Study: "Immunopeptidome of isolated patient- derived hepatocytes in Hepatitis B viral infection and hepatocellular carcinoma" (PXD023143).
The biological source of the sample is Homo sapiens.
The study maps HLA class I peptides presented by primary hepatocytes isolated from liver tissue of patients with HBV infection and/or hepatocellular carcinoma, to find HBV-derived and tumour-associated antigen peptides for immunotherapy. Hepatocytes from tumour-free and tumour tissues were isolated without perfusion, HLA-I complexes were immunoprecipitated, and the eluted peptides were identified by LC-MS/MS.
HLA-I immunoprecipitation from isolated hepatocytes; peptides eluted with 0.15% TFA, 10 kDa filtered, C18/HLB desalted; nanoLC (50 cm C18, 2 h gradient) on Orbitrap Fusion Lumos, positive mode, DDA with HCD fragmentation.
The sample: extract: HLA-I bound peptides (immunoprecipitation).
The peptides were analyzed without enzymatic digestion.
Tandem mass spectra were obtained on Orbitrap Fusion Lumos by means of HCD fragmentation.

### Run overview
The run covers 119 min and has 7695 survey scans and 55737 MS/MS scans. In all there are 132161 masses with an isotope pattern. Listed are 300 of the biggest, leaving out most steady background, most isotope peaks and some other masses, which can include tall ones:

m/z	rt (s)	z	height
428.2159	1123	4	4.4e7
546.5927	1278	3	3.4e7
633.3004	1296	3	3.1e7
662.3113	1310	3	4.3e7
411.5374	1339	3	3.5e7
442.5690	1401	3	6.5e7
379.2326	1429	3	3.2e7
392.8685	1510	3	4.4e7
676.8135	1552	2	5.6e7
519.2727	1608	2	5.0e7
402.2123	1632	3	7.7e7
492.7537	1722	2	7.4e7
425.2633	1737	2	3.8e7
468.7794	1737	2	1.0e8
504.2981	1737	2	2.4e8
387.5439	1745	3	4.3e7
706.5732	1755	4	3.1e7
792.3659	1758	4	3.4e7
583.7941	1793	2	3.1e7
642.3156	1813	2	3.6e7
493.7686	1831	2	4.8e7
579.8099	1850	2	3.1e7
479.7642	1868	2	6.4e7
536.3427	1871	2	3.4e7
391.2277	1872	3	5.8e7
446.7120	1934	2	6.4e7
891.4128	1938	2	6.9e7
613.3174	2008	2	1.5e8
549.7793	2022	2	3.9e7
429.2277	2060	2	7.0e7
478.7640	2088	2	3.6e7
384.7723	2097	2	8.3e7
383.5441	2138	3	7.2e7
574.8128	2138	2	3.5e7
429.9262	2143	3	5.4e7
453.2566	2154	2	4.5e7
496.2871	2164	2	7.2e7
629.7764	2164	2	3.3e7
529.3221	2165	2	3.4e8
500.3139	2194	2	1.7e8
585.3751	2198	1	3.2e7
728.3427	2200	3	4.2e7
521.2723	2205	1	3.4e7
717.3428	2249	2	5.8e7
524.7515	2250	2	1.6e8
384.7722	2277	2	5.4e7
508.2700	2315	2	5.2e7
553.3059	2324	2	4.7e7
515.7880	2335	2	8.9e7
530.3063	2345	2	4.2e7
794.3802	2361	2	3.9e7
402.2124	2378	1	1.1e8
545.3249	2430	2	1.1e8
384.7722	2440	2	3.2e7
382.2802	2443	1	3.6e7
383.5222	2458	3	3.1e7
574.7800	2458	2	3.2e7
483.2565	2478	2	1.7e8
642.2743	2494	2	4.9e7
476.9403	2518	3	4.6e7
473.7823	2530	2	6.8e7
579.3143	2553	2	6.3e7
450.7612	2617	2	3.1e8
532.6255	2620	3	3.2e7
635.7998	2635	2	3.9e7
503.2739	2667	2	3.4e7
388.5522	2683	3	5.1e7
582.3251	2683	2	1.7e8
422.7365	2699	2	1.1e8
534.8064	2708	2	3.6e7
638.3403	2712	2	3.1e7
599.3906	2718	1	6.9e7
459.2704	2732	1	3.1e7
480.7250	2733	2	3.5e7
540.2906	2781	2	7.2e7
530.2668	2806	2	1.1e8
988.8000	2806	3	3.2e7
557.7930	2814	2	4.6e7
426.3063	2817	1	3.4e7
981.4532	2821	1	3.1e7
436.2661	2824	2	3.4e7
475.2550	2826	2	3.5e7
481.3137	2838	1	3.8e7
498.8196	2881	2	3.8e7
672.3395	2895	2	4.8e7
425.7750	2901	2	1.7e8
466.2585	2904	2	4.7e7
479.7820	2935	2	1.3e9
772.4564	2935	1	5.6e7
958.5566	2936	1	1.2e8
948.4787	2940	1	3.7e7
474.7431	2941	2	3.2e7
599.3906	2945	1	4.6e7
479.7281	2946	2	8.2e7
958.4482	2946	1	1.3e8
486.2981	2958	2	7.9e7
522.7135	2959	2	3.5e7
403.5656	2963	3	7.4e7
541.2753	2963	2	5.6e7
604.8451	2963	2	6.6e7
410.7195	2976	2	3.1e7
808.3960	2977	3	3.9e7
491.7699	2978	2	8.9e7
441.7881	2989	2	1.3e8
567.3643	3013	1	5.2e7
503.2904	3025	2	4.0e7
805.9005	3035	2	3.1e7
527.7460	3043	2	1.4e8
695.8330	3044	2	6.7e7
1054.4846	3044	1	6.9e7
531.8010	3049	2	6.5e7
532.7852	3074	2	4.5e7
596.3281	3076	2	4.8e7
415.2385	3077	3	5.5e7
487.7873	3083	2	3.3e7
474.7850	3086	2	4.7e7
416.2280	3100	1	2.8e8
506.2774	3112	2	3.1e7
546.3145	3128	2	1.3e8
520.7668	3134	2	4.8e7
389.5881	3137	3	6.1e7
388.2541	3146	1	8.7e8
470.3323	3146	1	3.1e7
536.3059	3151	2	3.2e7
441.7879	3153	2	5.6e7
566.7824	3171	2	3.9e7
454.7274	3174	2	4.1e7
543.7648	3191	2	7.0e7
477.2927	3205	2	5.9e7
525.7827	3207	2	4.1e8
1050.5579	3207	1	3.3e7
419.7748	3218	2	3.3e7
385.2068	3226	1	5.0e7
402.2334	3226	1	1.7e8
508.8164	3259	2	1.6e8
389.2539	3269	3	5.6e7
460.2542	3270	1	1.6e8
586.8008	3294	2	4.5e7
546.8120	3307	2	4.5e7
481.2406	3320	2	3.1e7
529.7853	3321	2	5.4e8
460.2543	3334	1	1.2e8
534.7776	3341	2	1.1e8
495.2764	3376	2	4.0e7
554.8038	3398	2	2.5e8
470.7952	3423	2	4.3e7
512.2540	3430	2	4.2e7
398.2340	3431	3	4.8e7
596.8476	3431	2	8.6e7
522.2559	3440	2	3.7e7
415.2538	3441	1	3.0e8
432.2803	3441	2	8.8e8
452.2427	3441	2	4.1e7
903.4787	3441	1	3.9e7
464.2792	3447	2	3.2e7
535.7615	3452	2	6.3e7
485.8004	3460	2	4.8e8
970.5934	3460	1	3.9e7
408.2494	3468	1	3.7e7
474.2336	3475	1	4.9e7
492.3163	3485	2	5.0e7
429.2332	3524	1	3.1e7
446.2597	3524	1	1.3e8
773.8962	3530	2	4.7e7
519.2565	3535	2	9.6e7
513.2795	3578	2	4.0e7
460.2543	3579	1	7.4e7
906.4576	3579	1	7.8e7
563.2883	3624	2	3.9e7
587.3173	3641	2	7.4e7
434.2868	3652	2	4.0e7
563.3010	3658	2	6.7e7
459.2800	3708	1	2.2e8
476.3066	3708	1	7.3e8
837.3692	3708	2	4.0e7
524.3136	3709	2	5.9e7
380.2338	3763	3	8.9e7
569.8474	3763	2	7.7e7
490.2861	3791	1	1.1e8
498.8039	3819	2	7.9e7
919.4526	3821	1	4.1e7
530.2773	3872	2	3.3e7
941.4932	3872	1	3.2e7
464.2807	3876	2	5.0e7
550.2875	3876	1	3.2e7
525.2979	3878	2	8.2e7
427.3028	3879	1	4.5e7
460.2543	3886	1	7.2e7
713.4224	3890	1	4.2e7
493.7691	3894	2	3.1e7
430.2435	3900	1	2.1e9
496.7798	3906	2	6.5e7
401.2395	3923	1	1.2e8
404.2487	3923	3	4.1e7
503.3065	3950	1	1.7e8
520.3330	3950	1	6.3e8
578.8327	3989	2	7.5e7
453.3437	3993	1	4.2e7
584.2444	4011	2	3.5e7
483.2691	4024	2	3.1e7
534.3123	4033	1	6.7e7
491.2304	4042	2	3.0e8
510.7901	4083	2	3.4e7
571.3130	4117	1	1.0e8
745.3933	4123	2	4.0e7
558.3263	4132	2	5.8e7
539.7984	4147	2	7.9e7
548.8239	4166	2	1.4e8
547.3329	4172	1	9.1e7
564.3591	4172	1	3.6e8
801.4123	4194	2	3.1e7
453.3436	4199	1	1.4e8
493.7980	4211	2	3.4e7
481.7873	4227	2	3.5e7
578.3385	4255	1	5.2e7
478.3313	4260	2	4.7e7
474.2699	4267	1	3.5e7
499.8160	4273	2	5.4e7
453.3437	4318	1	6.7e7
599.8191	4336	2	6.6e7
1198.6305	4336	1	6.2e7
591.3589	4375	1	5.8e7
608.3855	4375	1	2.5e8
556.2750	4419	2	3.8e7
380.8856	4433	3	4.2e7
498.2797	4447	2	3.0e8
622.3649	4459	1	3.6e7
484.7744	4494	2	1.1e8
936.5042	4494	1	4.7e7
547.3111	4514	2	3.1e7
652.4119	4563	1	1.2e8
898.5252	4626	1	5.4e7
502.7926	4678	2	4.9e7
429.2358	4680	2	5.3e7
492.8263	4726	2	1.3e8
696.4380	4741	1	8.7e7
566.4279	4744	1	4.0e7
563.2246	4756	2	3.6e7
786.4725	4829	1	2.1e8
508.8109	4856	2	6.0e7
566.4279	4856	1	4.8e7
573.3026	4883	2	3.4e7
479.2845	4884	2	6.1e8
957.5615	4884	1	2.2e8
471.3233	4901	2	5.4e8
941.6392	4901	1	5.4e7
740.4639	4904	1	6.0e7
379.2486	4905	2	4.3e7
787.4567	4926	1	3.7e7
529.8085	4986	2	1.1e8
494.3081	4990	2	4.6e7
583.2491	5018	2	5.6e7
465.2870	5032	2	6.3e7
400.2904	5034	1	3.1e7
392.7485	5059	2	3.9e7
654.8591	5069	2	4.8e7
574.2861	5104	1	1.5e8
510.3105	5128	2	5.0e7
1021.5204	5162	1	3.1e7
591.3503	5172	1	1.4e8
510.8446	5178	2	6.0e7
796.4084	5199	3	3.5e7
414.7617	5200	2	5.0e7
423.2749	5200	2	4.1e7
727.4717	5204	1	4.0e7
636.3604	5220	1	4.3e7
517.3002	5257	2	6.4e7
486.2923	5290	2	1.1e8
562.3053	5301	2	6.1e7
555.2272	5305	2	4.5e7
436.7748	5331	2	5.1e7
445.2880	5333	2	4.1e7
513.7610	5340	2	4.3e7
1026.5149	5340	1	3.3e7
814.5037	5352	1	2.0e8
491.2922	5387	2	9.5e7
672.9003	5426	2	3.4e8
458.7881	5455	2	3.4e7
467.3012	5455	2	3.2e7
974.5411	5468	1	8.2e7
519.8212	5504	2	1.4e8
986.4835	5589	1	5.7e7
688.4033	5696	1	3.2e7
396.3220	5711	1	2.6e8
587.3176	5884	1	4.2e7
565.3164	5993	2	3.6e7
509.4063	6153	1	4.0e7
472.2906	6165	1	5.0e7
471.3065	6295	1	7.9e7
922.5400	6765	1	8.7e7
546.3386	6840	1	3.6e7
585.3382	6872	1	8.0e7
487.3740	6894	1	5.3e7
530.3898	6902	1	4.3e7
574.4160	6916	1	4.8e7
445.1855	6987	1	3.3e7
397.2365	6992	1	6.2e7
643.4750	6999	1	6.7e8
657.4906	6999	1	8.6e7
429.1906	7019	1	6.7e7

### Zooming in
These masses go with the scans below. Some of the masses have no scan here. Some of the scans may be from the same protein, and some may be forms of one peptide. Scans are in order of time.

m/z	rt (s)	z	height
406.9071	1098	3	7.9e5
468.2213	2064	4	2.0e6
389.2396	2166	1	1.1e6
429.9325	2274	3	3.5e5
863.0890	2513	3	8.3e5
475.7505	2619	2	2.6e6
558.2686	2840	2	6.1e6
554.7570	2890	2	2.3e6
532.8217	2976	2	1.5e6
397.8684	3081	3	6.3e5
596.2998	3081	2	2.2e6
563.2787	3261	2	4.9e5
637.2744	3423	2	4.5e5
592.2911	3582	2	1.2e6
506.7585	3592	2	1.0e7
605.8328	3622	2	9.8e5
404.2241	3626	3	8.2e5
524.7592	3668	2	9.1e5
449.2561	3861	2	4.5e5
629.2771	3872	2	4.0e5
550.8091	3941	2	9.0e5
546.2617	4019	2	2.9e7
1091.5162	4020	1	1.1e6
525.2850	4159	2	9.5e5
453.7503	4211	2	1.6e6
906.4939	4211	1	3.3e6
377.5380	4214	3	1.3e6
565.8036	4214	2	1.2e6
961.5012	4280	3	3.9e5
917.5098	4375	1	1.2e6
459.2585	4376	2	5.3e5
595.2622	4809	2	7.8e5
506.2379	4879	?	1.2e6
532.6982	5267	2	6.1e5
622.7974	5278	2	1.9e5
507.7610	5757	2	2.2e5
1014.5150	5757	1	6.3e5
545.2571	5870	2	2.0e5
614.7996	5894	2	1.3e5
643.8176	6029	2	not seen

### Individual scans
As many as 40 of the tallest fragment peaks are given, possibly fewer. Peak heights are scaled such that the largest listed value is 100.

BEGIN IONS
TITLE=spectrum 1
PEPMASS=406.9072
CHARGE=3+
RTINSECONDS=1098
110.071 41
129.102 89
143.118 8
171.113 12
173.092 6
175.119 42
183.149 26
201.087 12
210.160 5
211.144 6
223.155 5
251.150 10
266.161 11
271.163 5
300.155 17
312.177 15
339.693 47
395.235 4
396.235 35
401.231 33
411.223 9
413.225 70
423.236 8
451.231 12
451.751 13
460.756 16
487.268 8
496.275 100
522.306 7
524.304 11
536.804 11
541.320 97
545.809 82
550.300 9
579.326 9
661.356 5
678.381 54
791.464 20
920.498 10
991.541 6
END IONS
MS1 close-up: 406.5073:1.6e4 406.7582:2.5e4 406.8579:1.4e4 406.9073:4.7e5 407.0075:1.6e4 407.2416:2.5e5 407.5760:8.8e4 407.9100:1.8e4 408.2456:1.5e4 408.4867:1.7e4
Match: KVAELHKTHR (confidence 99%)
From: Band 4.1-like protein 2 (EPB41L2, O43491)
Assignments:
- imm H, 110.071
- int. VA-CO, 143.118
- int. VA, 171.113
- int. AE-CO, 173.092
- y1, 175.119
- int. AE, 201.087
- b2-H2O, 210.160
- b2-NH3, 211.144
- int. LH-CO, 223.155
- int. LH, 251.150
- int. HK, 266.161
- y4 2+, 271.163
- int. VAE, 300.155
- y2, 312.177
- y5 2+, 339.693
- b7-NH3 2+, 395.235
- y6 2+, 396.235
- prec-NH3 3+, 401.231
- b4-NH3, 411.223
- y3, 413.225
- int. AELH, 451.231
- y7-H2O 2+, 451.751
- y7 2+, 460.756
- y8-H2O 2+, 487.268
- y8 2+, 496.275
- b5-NH3, 524.304
- y9-H2O 2+, 536.804
- y4, 541.320
- y9 2+, 545.809
- y6, 791.464
- y7, 920.498
- y8, 991.541

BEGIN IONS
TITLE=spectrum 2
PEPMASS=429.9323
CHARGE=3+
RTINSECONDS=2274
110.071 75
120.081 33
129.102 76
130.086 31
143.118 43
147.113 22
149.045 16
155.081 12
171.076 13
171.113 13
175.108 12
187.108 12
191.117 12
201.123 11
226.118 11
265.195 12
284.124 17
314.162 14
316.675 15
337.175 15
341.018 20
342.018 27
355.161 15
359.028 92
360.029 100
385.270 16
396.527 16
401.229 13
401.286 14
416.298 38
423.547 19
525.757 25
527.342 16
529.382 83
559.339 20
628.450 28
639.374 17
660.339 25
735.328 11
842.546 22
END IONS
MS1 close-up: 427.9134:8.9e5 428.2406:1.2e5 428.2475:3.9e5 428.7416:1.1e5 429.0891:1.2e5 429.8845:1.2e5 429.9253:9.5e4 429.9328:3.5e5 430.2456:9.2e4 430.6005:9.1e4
Match: AVM[Oxidation]KDVVLIRK (confidence 99%)
From: DNA-directed RNA polymerase I subunit RPA1 (POLR1A, O95602)
Assignments:
- y1-H2O, 129.102
- y1-NH3, 130.086
- a2, 143.118
- y1, 147.113
- b2, 171.113
- y4 2+, 265.195
- y3, 416.298
- y9-CH4SO 2+, 527.342
- y4, 529.382
- y9 2+, 559.339
- y5, 628.450
- b6, 660.339
- y7, 842.546

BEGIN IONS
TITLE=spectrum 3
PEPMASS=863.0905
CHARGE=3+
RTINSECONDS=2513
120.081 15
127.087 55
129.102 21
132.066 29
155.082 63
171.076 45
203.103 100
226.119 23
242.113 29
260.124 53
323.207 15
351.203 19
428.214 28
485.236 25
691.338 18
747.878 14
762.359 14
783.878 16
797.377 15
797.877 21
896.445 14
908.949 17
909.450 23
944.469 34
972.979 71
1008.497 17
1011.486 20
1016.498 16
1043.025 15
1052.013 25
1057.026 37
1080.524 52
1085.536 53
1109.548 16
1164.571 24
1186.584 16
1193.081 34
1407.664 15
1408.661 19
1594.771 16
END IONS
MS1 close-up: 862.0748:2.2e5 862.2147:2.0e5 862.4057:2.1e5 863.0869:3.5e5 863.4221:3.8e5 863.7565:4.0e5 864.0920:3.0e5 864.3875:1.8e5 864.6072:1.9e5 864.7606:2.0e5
Match: no peptide assigned

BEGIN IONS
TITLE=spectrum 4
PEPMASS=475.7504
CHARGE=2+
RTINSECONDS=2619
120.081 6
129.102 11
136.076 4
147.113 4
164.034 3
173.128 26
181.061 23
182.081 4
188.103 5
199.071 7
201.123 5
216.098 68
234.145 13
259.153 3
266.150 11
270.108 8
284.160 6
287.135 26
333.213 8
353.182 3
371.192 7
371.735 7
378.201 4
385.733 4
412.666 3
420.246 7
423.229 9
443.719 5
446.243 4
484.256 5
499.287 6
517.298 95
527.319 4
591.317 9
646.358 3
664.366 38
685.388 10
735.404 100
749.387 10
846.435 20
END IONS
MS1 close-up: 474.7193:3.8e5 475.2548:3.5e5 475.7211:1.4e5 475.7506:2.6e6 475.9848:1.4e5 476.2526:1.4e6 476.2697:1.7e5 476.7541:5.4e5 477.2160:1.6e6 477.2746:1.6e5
Match: SQAFPSVSK (confidence 99%)
From: Sorbin and SH3 domain-containing protein 1 (SORBS1, Q9BX66)
Assignments:
- imm F, 120.081
- y1-H2O, 129.102
- y1, 147.113
- a2, 188.103
- b2-NH3, 199.071
- b2, 216.098
- y2, 234.145
- y5 2+, 259.153
- int. PSV-H2O, 266.150
- b3-NH3, 270.108
- int. PSV, 284.160
- b3, 287.135
- y3, 333.213
- int. PSVS, 371.192
- y4, 420.246
- y8-H2O 2+, 423.229
- y5-H2O, 499.287
- y5, 517.298
- y6-H2O, 646.358
- y6, 664.366
- y7, 735.404
- y8-NH3, 846.435

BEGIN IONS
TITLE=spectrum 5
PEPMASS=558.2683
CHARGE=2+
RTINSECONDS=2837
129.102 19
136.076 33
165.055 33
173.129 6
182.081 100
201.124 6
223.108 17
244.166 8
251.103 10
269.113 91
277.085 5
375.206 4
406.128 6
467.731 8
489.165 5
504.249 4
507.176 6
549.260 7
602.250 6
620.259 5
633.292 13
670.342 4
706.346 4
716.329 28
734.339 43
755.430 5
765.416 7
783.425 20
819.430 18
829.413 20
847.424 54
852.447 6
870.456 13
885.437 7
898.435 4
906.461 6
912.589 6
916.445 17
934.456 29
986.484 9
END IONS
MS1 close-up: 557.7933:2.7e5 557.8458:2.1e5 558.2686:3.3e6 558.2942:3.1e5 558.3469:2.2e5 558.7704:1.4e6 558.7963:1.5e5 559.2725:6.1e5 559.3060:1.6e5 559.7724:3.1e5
Match: KVM[Oxidation]EETLSY (confidence 99%)
From: Arginase-1 (ARG1, P05089)
Assignments:
- imm Y, 136.076
- int. LS-CO, 173.129
- y1, 182.081
- int. LS, 201.124
- y2-H2O, 251.103
- y2, 269.113
- int. M[Oxidation]E, 277.085
- b3, 375.206
- int. M[Oxidation]EE, 406.128
- b8 2+, 467.731
- b4, 504.249
- int. M[Oxidation]EET, 507.176
- prec-H2O 2+, 549.260
- b5, 633.292
- b6-CH4SO, 670.342
- a6, 706.346
- b6-H2O, 716.329
- b6, 734.339
- b7-CH4SO, 783.425
- a7, 819.430
- b7-H2O, 829.413
- b7, 847.424
- b8-CH4SO, 870.456
- a8, 906.461
- b8-H2O, 916.445
- b8, 934.456

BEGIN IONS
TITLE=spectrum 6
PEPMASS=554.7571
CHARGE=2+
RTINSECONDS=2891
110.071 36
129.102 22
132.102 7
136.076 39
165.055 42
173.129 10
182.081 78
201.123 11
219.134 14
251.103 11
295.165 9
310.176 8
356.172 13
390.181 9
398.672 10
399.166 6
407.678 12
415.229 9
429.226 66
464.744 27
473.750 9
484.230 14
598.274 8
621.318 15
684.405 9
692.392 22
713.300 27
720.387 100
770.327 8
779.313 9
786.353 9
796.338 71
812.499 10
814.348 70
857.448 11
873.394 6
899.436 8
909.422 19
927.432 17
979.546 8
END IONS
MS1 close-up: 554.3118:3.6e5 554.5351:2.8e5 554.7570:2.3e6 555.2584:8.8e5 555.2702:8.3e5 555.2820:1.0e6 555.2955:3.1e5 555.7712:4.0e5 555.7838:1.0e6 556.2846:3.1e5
Match: AFHQNDTIY (confidence 99%)
From: Cytochrome P450 4A11 (CYP4A11, Q02928)
Assignments:
- imm H, 110.071
- imm Y, 136.076
- y1, 182.081
- y2, 295.165
- b3, 356.172
- b7-H2O 2+, 398.672
- b7-NH3 2+, 399.166
- b7 2+, 407.678
- b4, 484.230
- b5, 598.274
- b6, 713.300
- a7, 786.353
- b7-H2O, 796.338
- b7, 814.348
- a8, 899.436
- b8-H2O, 909.422
- b8, 927.432

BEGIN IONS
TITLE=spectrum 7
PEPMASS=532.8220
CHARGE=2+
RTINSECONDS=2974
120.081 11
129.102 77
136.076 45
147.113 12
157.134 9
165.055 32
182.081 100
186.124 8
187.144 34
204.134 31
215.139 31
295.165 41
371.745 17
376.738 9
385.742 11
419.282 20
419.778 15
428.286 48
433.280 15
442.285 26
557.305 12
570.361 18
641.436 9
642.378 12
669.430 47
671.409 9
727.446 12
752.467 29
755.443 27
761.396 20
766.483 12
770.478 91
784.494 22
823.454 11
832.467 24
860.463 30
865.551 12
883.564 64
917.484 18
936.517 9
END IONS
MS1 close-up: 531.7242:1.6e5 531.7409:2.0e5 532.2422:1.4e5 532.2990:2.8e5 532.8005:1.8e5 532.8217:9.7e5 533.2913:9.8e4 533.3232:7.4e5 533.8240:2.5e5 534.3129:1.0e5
Match: KLKEAVTLY (confidence 99%)
From: F-box only protein 38 (FBXO38, Q6PIJ6)
Assignments:
- imm Y, 136.076
- y1, 182.081
- int. TL-CO, 187.144
- int. TL, 215.139
- y2, 295.165
- b7-H2O 2+, 376.738
- b7 2+, 385.742
- b8-H2O 2+, 433.280
- b8 2+, 442.285
- b5, 570.361
- a6, 641.436
- b6, 669.430
- b7-H2O, 752.467
- b7, 770.478
- y7, 823.454
- b8-H2O, 865.551
- b8, 883.564

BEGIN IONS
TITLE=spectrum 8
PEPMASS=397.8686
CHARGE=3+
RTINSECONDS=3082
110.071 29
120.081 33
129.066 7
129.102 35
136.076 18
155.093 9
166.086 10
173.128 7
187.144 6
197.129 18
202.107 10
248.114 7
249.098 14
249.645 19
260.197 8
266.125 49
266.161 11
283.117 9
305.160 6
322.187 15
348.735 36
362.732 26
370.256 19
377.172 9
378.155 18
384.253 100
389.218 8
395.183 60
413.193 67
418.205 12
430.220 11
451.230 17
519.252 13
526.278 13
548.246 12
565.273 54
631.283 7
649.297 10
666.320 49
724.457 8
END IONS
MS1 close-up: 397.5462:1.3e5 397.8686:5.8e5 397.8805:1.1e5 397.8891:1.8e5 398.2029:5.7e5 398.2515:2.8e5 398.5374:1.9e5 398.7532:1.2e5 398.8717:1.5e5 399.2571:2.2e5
Match: HQFITNERF (confidence 99%)
From: Sorbin and SH3 domain-containing protein 1 (SORBS1, Q9BX66)
Assignments:
- imm H, 110.071
- imm F, 120.081
- y1, 166.086
- b2-H2O, 248.114
- b2-NH3, 249.098
- b2, 266.125
- y2-NH3, 305.160
- y2, 322.187
- int. QFI, 389.218
- b3-H2O, 395.183
- b3, 413.193
- y3, 451.230
- y8-NH3 2+, 519.252
- b4, 526.278
- y4-NH3, 548.246
- y4, 565.273
- y5-NH3, 649.297
- y5, 666.320

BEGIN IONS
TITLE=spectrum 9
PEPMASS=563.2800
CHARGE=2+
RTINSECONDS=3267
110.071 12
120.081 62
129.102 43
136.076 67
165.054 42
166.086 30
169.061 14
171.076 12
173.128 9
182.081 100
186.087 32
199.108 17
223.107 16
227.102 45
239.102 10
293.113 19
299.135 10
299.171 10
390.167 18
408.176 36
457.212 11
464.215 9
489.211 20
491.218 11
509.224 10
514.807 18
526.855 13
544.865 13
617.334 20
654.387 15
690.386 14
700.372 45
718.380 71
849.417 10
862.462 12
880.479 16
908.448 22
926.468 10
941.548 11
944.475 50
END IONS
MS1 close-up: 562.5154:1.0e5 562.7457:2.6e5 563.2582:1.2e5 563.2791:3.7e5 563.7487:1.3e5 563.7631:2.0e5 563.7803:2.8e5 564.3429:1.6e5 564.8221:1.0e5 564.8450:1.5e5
Match: KVM[Oxidation]LETPEY (confidence 90%)
From: CYFIP-related Rac1 interactor A (CYRIA, Q9H0Q0)
Assignments:
- imm Y, 136.076
- y1, 182.081
- int. TP, 199.108
- int. PE, 227.102
- y2-H2O, 293.113
- y3-H2O, 390.167
- y3, 408.176
- y4-H2O, 491.218
- y4, 509.224
- b5, 617.334
- a6, 690.386
- b6-H2O, 700.372
- b6, 718.380
- b8-CH4SO, 880.479
- b8-H2O, 926.468
- b8, 944.475

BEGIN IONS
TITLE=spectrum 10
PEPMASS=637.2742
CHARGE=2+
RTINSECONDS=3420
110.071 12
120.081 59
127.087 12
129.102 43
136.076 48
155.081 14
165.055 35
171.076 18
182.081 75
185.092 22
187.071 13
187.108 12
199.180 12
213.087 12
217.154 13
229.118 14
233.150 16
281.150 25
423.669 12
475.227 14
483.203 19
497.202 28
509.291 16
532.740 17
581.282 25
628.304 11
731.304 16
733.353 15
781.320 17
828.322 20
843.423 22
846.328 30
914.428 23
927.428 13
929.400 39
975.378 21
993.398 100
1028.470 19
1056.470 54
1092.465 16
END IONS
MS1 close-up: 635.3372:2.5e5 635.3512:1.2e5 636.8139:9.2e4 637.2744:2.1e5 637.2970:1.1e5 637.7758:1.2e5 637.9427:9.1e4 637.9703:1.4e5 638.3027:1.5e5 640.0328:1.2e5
Match: DPM[Oxidation]GKEGDFVY (confidence 99%)
From: SAM and SH3 domain-containing protein 1 (SASH1, O94885)
Assignments:
- imm F, 120.081
- imm Y, 136.076
- y1, 182.081
- a2, 185.092
- int. EG, 187.071
- b2, 213.087
- y2, 281.150
- b8 2+, 423.669
- b9 2+, 497.202
- b7, 731.304
- b8-H2O, 828.322
- b8, 846.328
- y8, 914.428
- b9-CH4SO, 929.400
- b9-H2O, 975.378
- b9, 993.398
- b10-CH4SO, 1028.470
- b10, 1092.465

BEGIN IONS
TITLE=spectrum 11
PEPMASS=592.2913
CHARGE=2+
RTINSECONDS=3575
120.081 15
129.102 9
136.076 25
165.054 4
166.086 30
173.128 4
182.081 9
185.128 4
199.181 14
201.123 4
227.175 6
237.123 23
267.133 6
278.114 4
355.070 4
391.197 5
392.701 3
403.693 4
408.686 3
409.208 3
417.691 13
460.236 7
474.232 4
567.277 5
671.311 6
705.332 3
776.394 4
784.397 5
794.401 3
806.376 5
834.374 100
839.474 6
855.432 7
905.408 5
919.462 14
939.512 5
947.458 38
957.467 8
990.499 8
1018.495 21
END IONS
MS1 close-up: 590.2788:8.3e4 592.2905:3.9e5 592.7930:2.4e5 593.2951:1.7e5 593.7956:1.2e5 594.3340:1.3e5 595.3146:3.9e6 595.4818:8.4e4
Match: YPRGGSSEIAF (confidence 90%)
From: All-trans-retinol 13,14-reductase (RETSAT, Q6NUM9)
Assignments:
- imm F, 120.081
- imm Y, 136.076
- y1, 166.086
- int. IA, 185.128
- y2, 237.123
- b8-H2O 2+, 408.686
- b8 2+, 417.691
- b9 2+, 474.232
- b7, 705.332
- a8, 806.376
- b8, 834.374
- a9, 919.462
- b9, 947.458
- a10, 990.499
- b10, 1018.495

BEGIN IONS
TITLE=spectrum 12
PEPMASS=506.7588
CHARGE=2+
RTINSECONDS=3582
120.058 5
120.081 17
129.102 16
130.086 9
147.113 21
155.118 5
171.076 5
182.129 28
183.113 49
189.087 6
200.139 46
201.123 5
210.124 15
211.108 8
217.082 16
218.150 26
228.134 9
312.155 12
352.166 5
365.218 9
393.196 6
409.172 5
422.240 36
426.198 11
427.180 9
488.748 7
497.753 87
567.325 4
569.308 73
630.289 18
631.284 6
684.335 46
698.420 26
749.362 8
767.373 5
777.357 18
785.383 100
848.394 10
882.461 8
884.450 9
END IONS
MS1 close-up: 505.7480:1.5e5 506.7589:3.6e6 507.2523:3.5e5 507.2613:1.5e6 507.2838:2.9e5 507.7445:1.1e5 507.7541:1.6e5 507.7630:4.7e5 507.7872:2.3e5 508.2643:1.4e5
Match: QVTDFGFAK (confidence 99%)
From: cAMP-dependent protein kinase catalytic subunit alpha (PRKACA, P17612) (or a close relative)
Assignments:
- imm F, 120.081
- y1-H2O, 129.102
- y1-NH3, 130.086
- y1, 147.113
- int. TD-CO, 189.087
- a2, 200.139
- y2-NH3, 201.123
- b2-H2O, 210.124
- b2-NH3, 211.108
- int. TD, 217.082
- y2, 218.150
- b2, 228.134
- b3-NH3, 312.155
- int. FGF, 352.166
- y3, 365.218
- y7 2+, 393.196
- y4, 422.240
- b4-H2O, 426.198
- b4-NH3, 427.180
- prec-H2O 2+, 497.753
- y5, 569.308
- b6-H2O, 630.289
- y6, 684.335
- y7-H2O, 767.373
- b7-H2O, 777.357
- y7, 785.383
- b8-H2O, 848.394
- y8, 884.450

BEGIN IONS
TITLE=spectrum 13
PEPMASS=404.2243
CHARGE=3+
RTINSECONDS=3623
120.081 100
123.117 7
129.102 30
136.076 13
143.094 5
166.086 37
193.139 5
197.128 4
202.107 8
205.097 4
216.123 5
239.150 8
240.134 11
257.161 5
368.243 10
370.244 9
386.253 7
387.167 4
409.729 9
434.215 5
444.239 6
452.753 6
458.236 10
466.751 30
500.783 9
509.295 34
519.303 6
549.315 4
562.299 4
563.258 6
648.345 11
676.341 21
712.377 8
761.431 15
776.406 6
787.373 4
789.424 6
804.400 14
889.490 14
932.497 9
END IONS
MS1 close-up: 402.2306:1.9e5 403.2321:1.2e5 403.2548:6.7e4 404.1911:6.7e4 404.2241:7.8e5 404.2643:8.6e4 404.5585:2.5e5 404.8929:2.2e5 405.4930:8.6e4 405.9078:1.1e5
Match: KQIEYRNLF (confidence 99%)
From: Deoxynucleoside triphosphate triphosphohydrolase SAMHD1 (SAMHD1, Q9Y3Z3)
Assignments:
- b2-H2O 2+, 120.081
- imm Y, 136.076
- y1, 166.086
- b2-H2O, 239.150
- b2-NH3, 240.134
- b2, 257.161
- b3, 370.244
- b6 2+, 409.729
- int. YRN, 434.215
- b7-NH3 2+, 458.236
- b7 2+, 466.751
- y4, 549.315
- int. IEYR, 562.299
- int. EYRN, 563.258
- y5, 712.377
- b7, 932.497

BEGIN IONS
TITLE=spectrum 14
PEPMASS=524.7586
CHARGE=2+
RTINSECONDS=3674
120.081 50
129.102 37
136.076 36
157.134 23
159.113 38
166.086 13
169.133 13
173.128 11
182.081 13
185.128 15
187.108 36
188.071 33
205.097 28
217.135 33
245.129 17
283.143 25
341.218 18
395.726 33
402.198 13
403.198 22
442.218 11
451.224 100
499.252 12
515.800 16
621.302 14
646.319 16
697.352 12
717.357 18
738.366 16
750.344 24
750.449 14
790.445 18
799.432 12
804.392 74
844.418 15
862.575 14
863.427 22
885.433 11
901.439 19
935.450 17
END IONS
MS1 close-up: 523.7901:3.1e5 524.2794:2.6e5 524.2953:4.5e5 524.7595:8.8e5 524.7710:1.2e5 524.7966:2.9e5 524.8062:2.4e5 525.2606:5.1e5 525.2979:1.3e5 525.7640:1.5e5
Match: FPSAKDPTW (confidence 99%)
From: All-trans-retinol 13,14-reductase (RETSAT, Q6NUM9)
Assignments:
- imm F, 120.081
- y1, 205.097
- a2, 217.135
- b2, 245.129
- int. SAKD, 402.198
- b4, 403.198
- y8-H2O 2+, 442.218
- y8 2+, 451.224
- int. PSAKD, 499.252
- b6, 646.319
- y6, 717.357
- y7, 804.392
- b8, 844.418
- y8, 901.439

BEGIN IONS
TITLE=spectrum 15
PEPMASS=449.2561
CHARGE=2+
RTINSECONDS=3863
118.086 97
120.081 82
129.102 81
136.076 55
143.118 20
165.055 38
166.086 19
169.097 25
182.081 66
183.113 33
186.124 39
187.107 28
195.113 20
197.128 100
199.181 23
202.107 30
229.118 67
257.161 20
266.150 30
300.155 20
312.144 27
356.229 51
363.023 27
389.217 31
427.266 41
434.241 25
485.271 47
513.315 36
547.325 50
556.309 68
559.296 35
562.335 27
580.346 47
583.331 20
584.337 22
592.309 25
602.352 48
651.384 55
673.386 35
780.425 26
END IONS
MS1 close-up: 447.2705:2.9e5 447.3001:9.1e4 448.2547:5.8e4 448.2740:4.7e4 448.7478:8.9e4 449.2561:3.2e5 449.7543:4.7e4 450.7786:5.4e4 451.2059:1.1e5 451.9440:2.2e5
Match: [Gln->pyro-Glu]-QLAGKVAEV (confidence 99%)
From: Arginase-1 (ARG1, P05089)
Assignments:
- y1, 118.086
- a2, 197.128
- y2-H2O, 229.118
- int. AGK, 257.161
- y3-H2O, 300.155
- int. AGKV, 356.229
- b6-H2O, 562.335
- b6, 580.346
- y6-H2O, 584.337
- y6, 602.352
- b7, 651.384
- y7, 673.386
- b8, 780.425

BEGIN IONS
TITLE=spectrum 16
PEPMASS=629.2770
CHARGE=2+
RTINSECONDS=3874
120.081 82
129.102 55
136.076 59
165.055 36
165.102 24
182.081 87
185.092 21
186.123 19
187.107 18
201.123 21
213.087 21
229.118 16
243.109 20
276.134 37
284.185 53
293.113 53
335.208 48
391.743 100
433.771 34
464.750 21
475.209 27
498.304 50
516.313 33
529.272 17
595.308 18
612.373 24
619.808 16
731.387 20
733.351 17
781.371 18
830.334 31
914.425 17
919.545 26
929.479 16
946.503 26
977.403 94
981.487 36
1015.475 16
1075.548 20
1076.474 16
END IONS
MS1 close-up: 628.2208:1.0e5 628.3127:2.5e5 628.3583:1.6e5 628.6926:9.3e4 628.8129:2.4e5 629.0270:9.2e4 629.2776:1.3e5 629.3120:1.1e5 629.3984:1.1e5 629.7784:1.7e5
Compared with scan 10, this peptide measures about 15.99 Da lighter. Recurring here: scan 10's b2, y1 and y8. Shifted by that mass: that scan's b8 to 830.334, b9 to 977.403, b10 to 1076.474.
Match: DPMGKEGDFVY (confidence 99%)
From: SAM and SH3 domain-containing protein 1 (SASH1, O94885)
Assignments:
- imm F, 120.081
- imm Y, 136.076
- y1, 182.081
- a2, 185.092
- b2, 213.087
- b8, 830.334
- y8, 914.425
- b9, 977.403
- b10, 1076.474

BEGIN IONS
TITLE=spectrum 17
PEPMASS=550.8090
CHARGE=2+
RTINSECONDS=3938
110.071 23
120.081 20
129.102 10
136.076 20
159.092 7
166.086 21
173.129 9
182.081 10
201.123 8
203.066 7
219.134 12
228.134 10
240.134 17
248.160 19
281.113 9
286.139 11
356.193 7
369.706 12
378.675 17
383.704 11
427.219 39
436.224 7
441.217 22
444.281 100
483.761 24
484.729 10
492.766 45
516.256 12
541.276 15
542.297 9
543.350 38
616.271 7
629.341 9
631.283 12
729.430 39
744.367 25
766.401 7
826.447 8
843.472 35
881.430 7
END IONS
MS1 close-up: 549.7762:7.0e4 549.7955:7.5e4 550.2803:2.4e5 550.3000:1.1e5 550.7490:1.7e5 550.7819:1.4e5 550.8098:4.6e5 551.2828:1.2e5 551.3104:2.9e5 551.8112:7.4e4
Match: GSLNWVPVTK (confidence 99%)
From: Cathepsin E (CTSE, P14091)
Assignments:
- y1-H2O, 129.102
- imm W, 159.092
- b3-H2O, 240.134
- y2, 248.160
- y4, 444.281
- prec-NH3 2+, 542.297
- y5, 543.350
- y6, 729.430
- y7-NH3, 826.447
- y7, 843.472

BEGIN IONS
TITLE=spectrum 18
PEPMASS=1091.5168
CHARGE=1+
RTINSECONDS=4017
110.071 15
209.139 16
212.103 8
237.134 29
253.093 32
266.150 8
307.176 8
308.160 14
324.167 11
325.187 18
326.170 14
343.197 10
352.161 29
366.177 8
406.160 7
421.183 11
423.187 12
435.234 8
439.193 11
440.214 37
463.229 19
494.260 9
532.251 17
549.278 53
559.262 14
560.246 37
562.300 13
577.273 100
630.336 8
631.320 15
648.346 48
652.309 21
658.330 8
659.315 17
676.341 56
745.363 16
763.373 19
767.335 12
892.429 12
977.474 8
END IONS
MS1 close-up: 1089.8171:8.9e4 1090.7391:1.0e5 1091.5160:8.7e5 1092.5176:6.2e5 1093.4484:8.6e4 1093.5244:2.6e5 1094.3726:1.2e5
Match: NPIDHVSFY (confidence 99%)
From: Deoxynucleoside triphosphate triphosphohydrolase SAMHD1 (SAMHD1, Q9Y3Z3)
Assignments:
- imm H, 110.071
- int. HV-CO, 209.139
- b2, 212.103
- int. HV, 237.134
- int. DH, 253.093
- int. HVS, 324.167
- b3, 325.187
- int. PID, 326.170
- int. DHV, 352.161
- int. IDH, 366.177
- b4-NH3, 423.187
- int. DHVS, 439.193
- b4, 440.214
- int. PIDH, 463.229
- a5, 549.278
- b5-H2O, 559.262
- b5-NH3, 560.246
- int. PIDHV, 562.300
- b5, 577.273
- a6, 648.346
- y5, 652.309
- b6-H2O, 658.330
- b6-NH3, 659.315
- b6, 676.341
- b7-H2O, 745.363
- b7, 763.373
- y6, 767.335
- b8-H2O, 892.429
- y8, 977.474

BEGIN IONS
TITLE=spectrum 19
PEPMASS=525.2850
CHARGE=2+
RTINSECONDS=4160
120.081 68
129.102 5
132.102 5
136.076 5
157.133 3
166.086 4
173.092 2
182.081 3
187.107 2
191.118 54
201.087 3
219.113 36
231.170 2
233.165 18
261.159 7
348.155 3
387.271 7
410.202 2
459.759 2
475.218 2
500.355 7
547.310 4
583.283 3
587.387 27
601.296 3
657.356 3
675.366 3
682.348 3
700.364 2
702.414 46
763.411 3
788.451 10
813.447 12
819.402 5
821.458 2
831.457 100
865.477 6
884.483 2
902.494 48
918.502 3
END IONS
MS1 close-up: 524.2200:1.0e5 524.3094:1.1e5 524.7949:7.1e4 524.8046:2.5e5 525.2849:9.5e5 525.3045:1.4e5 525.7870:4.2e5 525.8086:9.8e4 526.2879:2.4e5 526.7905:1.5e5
Match: FAEDSLRVI (confidence 99%)
From: Dynamin-like GTPase OPA1, mitochondrial (OPA1, O60313)
Assignments:
- imm F, 120.081
- y1, 132.102
- int. AE-CO, 173.092
- a2, 191.118
- int. AE, 201.087
- b2, 219.113
- y2, 231.170
- b3, 348.155
- y3, 387.271
- b7 2+, 410.202
- y4, 500.355
- y5, 587.387
- y6, 702.414
- y7-H2O, 813.447
- b7, 819.402
- y7, 831.457
- y8-H2O, 884.483
- y8, 902.494

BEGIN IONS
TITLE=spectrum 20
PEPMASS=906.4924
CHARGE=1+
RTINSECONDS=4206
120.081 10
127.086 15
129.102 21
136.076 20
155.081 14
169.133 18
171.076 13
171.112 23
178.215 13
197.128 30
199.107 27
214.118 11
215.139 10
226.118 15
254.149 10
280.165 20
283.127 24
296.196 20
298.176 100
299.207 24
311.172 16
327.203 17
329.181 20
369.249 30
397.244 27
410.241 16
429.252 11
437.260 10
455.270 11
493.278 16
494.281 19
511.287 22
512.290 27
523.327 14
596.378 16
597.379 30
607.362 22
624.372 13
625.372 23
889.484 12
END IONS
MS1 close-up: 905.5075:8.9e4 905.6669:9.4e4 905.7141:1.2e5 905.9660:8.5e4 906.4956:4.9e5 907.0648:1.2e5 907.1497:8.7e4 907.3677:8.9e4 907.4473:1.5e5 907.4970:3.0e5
Match: TPVVGGLTY (confidence 99%)
From: Arginase-1 (ARG1, P05089) (or a close relative)
Assignments:
- imm Y, 136.076
- a2, 171.112
- b2, 199.107
- int. VGG, 214.118
- y2, 283.127
- int. PVV, 296.196
- b3, 298.176
- int. VGGL, 327.203
- int. GGLT, 329.181
- a4, 369.249
- b4, 397.244
- int. PVVGG, 410.241
- b6-H2O, 493.278
- b6, 511.287
- int. PVVGGL, 523.327
- a7, 596.378
- b7, 624.372

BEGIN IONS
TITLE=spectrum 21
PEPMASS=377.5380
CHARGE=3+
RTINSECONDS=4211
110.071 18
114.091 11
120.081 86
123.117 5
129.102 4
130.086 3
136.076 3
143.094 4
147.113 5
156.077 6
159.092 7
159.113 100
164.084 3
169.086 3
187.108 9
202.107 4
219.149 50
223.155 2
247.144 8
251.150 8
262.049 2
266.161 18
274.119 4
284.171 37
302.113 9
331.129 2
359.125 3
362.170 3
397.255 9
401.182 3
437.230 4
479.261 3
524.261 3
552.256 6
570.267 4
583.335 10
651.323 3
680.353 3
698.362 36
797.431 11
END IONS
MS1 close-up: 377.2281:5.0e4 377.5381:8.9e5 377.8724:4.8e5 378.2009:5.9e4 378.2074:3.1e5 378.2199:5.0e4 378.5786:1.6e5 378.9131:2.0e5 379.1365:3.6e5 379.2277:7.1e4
Match: SVFVDWIHK (confidence 99%)
From: Hepatocyte growth factor-like protein (MST1, P26927) (or a close relative)
Assignments:
- imm H, 110.071
- imm F, 120.081
- y1-H2O, 129.102
- y1-NH3, 130.086
- y1, 147.113
- imm W, 159.092
- a2, 159.113
- b2, 187.108
- int. VF-CO, 219.149
- int. IH-CO, 223.155
- int. VF, 247.144
- int. IH, 251.150
- y2-H2O, 266.161
- int. DW-CO, 274.119
- y2, 284.171
- int. DW, 302.113
- int. FVD, 362.170
- y3, 397.255
- int. VDW, 401.182
- int. WIH, 437.230
- int. DWIH, 552.256
- y4, 583.335
- y5-H2O, 680.353
- y5, 698.362
- y6, 797.431

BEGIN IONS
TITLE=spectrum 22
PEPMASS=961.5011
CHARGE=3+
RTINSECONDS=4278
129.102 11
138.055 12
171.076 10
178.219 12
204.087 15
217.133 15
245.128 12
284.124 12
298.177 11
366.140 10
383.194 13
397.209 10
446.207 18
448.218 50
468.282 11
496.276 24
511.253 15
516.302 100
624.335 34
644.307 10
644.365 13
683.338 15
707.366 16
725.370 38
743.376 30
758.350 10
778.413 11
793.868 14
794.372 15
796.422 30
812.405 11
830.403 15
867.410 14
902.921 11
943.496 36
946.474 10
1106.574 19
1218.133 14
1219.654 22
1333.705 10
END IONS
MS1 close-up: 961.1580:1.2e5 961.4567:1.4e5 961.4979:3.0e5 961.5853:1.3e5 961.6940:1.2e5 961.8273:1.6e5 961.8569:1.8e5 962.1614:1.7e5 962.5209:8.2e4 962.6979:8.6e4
Match: unidentified

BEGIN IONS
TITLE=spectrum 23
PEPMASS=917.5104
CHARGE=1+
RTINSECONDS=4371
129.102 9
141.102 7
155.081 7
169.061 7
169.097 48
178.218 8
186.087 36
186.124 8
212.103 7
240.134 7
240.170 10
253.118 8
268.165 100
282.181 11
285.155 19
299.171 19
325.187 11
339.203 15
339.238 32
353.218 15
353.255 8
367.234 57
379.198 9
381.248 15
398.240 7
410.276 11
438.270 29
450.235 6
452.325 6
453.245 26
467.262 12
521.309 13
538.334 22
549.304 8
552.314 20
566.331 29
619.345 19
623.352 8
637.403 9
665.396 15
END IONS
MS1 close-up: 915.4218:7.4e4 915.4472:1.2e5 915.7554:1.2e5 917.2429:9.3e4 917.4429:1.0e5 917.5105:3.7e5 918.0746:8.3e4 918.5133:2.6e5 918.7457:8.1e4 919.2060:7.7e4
Match: GQLPAVVAY (confidence 99%)
From: NPC1-like intracellular cholesterol transporter 1 (NPC1L1, Q9UHC9)
Assignments:
- b2, 186.087
- y2, 253.118
- int. PAV, 268.165
- int. LPA, 282.181
- b3, 299.171
- int. QLP, 339.203
- int. PAVV, 367.234
- b4-NH3, 379.198
- int. LPAV, 381.248
- int. PAVVA, 438.270
- b5-NH3, 450.235
- b5, 467.262
- a6, 538.334
- b6-NH3, 549.304
- b6, 566.331
- y6, 619.345
- a7, 637.403
- b7, 665.396

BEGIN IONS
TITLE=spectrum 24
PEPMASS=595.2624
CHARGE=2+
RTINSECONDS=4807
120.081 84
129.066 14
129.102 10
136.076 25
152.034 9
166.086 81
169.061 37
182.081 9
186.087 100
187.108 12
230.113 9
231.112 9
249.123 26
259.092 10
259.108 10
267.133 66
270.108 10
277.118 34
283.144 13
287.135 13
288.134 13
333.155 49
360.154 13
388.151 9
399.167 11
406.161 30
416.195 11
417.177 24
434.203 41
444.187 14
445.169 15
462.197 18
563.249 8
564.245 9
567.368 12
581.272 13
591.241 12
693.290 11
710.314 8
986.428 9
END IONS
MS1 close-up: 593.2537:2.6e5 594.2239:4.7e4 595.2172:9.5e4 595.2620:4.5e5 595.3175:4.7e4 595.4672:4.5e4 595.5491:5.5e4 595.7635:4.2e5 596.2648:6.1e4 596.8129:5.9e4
Match: GQFEEFGQTF (confidence 99%)
From: Heterogeneous nuclear ribonucleoprotein U-like protein 2 (HNRNPUL2, Q1KMD3)
Assignments:
- imm F, 120.081
- y1, 166.086
- b2-NH3, 169.061
- b2, 186.087
- int. QT, 230.113
- y2-H2O, 249.123
- int. EE, 259.092
- int. FE-H2O, 259.108
- y2, 267.133
- int. FE, 277.118
- int. GQT, 287.135
- b3, 333.155
- int. FEE-H2O, 388.151
- int. FEE, 406.161
- y4-H2O, 434.203
- b4-H2O, 444.187
- b4-NH3, 445.169
- b4, 462.197
- a5, 563.249
- y5-H2O, 581.272
- b5, 591.241
- y6-H2O, 710.314
- y8-H2O, 986.428

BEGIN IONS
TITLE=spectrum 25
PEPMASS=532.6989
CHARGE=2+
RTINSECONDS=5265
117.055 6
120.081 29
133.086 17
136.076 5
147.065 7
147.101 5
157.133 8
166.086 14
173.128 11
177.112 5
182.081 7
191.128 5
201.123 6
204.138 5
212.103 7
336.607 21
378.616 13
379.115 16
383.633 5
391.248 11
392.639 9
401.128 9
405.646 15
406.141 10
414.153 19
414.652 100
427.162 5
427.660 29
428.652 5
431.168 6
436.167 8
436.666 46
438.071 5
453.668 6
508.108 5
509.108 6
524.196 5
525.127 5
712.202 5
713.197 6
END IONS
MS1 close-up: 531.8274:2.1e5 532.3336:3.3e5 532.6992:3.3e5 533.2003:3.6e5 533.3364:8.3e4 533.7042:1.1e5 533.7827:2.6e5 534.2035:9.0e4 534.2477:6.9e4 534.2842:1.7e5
Match: no confident match

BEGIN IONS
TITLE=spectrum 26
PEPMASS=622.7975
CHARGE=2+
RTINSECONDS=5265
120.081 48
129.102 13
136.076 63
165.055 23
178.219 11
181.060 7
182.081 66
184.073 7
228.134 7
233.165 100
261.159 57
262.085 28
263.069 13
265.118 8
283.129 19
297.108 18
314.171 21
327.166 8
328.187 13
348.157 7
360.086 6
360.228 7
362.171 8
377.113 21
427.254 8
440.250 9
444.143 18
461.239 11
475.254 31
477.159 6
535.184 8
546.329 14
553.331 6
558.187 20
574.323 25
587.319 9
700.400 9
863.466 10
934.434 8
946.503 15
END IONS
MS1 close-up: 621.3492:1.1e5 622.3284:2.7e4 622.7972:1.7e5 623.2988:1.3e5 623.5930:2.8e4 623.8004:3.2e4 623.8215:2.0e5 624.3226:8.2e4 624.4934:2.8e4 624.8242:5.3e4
Match: FIVDVINM[Oxidation]DY (confidence 99%)
From: Deoxynucleoside triphosphate triphosphohydrolase SAMHD1 (SAMHD1, Q9Y3Z3)
Assignments:
- imm F, 120.081
- imm Y, 136.076
- y1, 182.081
- int. IN, 228.134
- a2, 233.165
- b2, 261.159
- int. NM[Oxidation], 262.085
- int. M[Oxidation]D, 263.069
- y2, 297.108
- int. VDV, 314.171
- int. IVD, 328.187
- b3, 360.228
- int. NM[Oxidation]D, 377.113
- int. IVDV, 427.254
- y3, 444.143
- b4, 475.254
- a5, 546.329
- y4, 558.187
- b5, 574.323

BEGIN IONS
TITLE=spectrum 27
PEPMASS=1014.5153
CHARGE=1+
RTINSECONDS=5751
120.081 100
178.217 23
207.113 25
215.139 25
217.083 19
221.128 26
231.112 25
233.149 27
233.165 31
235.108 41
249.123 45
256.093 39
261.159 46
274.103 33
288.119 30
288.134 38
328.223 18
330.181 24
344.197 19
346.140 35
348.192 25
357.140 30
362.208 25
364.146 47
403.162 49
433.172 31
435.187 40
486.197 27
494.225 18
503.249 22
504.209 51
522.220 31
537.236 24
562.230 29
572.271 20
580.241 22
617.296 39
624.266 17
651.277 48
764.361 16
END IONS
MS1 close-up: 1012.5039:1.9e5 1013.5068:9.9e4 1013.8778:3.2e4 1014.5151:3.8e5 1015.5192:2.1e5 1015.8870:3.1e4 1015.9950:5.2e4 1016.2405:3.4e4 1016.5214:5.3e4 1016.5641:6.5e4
Match: FTDASFLTL (confidence 95%)
From: F-box only protein 38 (FBXO38, Q6PIJ6)
Assignments:
- imm F, 120.081
- y2-H2O, 215.139
- a2, 221.128
- y2, 233.149
- b2, 249.123
- int. DAS-H2O, 256.093
- int. DAS, 274.103
- int. TDA, 288.119
- y3-H2O, 328.223
- int. SFL-H2O, 330.181
- int. FLT-H2O, 344.197
- int. SFL, 348.192
- int. FLT, 362.208
- b3, 364.146
- b4, 435.187
- a5, 494.225
- b5-H2O, 504.209
- b5, 522.220
- b6-H2O, 651.277
- b7-H2O, 764.361

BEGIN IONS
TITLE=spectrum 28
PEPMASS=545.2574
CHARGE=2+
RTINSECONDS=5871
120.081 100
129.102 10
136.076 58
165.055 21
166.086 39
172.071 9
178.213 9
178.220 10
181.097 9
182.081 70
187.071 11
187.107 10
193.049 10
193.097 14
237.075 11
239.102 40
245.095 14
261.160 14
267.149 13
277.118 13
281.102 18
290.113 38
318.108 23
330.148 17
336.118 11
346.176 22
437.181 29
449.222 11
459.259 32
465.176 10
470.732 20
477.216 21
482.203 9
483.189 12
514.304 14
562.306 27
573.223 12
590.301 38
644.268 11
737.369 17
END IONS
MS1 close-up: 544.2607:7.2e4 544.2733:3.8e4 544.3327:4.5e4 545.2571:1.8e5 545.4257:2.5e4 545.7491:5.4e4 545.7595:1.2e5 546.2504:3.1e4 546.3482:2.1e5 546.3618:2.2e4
Match: MPTFLFNGY (confidence 99%)
From: SAM and SH3 domain-containing protein 1 (SASH1, O94885)
Assignments:
- imm F, 120.081
- imm Y, 136.076
- int. NG, 172.071
- y1, 182.081
- y2, 239.102
- int. FL, 261.160
- b3, 330.148
- y3-NH3, 336.118
- int. PTF, 346.176
- a4, 449.222
- int. PTFL, 459.259
- b4, 477.216
- y4-H2O, 482.203
- y4-NH3, 483.189
- a5, 562.306
- b5, 590.301
- b6, 737.369

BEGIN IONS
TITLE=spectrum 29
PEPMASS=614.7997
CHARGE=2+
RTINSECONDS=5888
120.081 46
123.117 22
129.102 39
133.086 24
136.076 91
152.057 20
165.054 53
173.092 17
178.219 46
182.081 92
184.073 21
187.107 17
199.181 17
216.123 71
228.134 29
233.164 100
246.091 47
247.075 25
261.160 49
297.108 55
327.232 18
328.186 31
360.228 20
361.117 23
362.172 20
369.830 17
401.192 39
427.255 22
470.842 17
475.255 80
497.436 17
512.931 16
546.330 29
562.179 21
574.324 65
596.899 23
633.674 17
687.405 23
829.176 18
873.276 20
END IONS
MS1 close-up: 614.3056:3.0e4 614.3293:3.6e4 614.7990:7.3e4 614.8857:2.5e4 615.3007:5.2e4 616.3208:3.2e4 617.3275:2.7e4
Relative to scan 26, the neutral mass is about 16.00 Da lighter. Recurring here: scan 26's b2, b3, b4, b5, y1 and y2.
Match: FIVDVINMDY (confidence 99%)
From: Deoxynucleoside triphosphate triphosphohydrolase SAMHD1 (SAMHD1, Q9Y3Z3)
Assignments:
- imm F, 120.081
- imm Y, 136.076
- y1, 182.081
- int. IN, 228.134
- a2, 233.164
- int. NM, 246.091
- int. MD, 247.075
- b2, 261.160
- y2, 297.108
- int. IVD, 328.186
- b3, 360.228
- int. NMD, 361.117
- int. IVDV, 427.255
- b4, 475.255
- a5, 546.330
- b5, 574.324
- b6, 687.405

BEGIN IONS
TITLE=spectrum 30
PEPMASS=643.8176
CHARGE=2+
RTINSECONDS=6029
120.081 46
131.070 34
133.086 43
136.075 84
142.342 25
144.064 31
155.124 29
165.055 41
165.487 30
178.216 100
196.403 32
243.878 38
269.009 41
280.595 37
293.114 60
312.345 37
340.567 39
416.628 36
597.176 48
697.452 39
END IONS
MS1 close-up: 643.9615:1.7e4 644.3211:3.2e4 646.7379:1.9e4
Match: not identified

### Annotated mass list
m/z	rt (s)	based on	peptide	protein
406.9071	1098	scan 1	KVAELHKTHR	EPB41L2
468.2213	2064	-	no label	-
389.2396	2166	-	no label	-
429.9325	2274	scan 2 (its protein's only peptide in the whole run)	AVM[Oxidation]KDVVLIRK	POLR1A (rests on one peptide)
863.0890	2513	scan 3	no label	-
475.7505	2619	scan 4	SQAFPSVSK	SORBS1
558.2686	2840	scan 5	KVM[Oxidation]EETLSY	ARG1
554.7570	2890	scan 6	AFHQNDTIY	CYP4A11
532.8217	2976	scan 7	KLKEAVTLY	FBXO38
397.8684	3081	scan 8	HQFITNERF	SORBS1
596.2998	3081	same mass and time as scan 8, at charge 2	HQFITNERF	SORBS1
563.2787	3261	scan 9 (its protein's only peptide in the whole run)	KVM[Oxidation]LETPEY	CYRIA (rests on one peptide)
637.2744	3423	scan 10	DPM[Oxidation]GKEGDFVY	SASH1
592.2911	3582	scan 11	YPRGGSSEIAF	RETSAT
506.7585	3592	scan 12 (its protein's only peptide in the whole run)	QVTDFGFAK	PRKACA (or a close relative) (rests on one peptide)
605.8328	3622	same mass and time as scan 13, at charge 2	KQIEYRNLF	SAMHD1
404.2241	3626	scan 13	KQIEYRNLF	SAMHD1
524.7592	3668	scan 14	FPSAKDPTW	RETSAT
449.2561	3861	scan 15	[Gln->pyro-Glu]-QLAGKVAEV	ARG1
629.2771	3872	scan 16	DPMGKEGDFVY	SASH1
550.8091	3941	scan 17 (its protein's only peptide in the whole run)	GSLNWVPVTK	CTSE (rests on one peptide)
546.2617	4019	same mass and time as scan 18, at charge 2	NPIDHVSFY	SAMHD1
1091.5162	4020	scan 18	NPIDHVSFY	SAMHD1
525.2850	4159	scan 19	FAEDSLRVI	OPA1
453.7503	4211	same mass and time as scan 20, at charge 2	TPVVGGLTY	ARG1 (or a close relative)
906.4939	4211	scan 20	TPVVGGLTY	ARG1 (or a close relative)
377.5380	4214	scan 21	SVFVDWIHK	MST1 (or a close relative)
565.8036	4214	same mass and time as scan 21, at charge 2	SVFVDWIHK	MST1 (or a close relative)
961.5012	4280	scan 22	no label	-
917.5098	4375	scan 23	GQLPAVVAY	NPC1L1
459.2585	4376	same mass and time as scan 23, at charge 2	GQLPAVVAY	NPC1L1
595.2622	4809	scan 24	GQFEEFGQTF	HNRNPUL2
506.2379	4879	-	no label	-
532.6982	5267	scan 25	no label	-
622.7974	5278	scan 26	FIVDVINM[Oxidation]DY	SAMHD1
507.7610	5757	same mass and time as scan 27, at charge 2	FTDASFLTL	FBXO38
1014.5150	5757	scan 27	FTDASFLTL	FBXO38
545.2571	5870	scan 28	MPTFLFNGY	SASH1
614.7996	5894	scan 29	FIVDVINMDY	SAMHD1
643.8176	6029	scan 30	no label	-

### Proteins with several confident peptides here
- Scans 4 and 8: 2 peptides of Sorbin and SH3 domain-containing protein 1 (SORBS1, Q9BX66). These scans cover residues 288-296 and 769-777 of its 1292 residues.
- Scans 5, 15 and 20: 3 peptides of Arginase-1 (ARG1, P05089). These scans cover residues 79-87, 210-218 and 246-254 of its 322 residues. 1 of the peptides could also come from a close relative.
- Scans 7 and 27: 2 peptides of F-box only protein 38 (FBXO38, Q6PIJ6). These scans cover residues 59-67 and 89-97 of its 1188 residues.
- Scans 10, 16 and 28: 2 peptides of SAM and SH3 domain-containing protein 1 (SASH1, O94885). These scans cover residues 426-436 and 651-659 of its 1247 residues.
- Scans 11 and 14: 2 peptides of All-trans-retinol 13,14-reductase (RETSAT, Q6NUM9). These scans cover residues 291-301 and 442-450 of its 610 residues.
- Scans 13, 18, 26 and 29: 3 peptides of Deoxynucleoside triphosphate triphosphohydrolase SAMHD1 (SAMHD1, Q9Y3Z3). These scans cover residues 446-454, 498-507 and 513-521 of its 626 residues.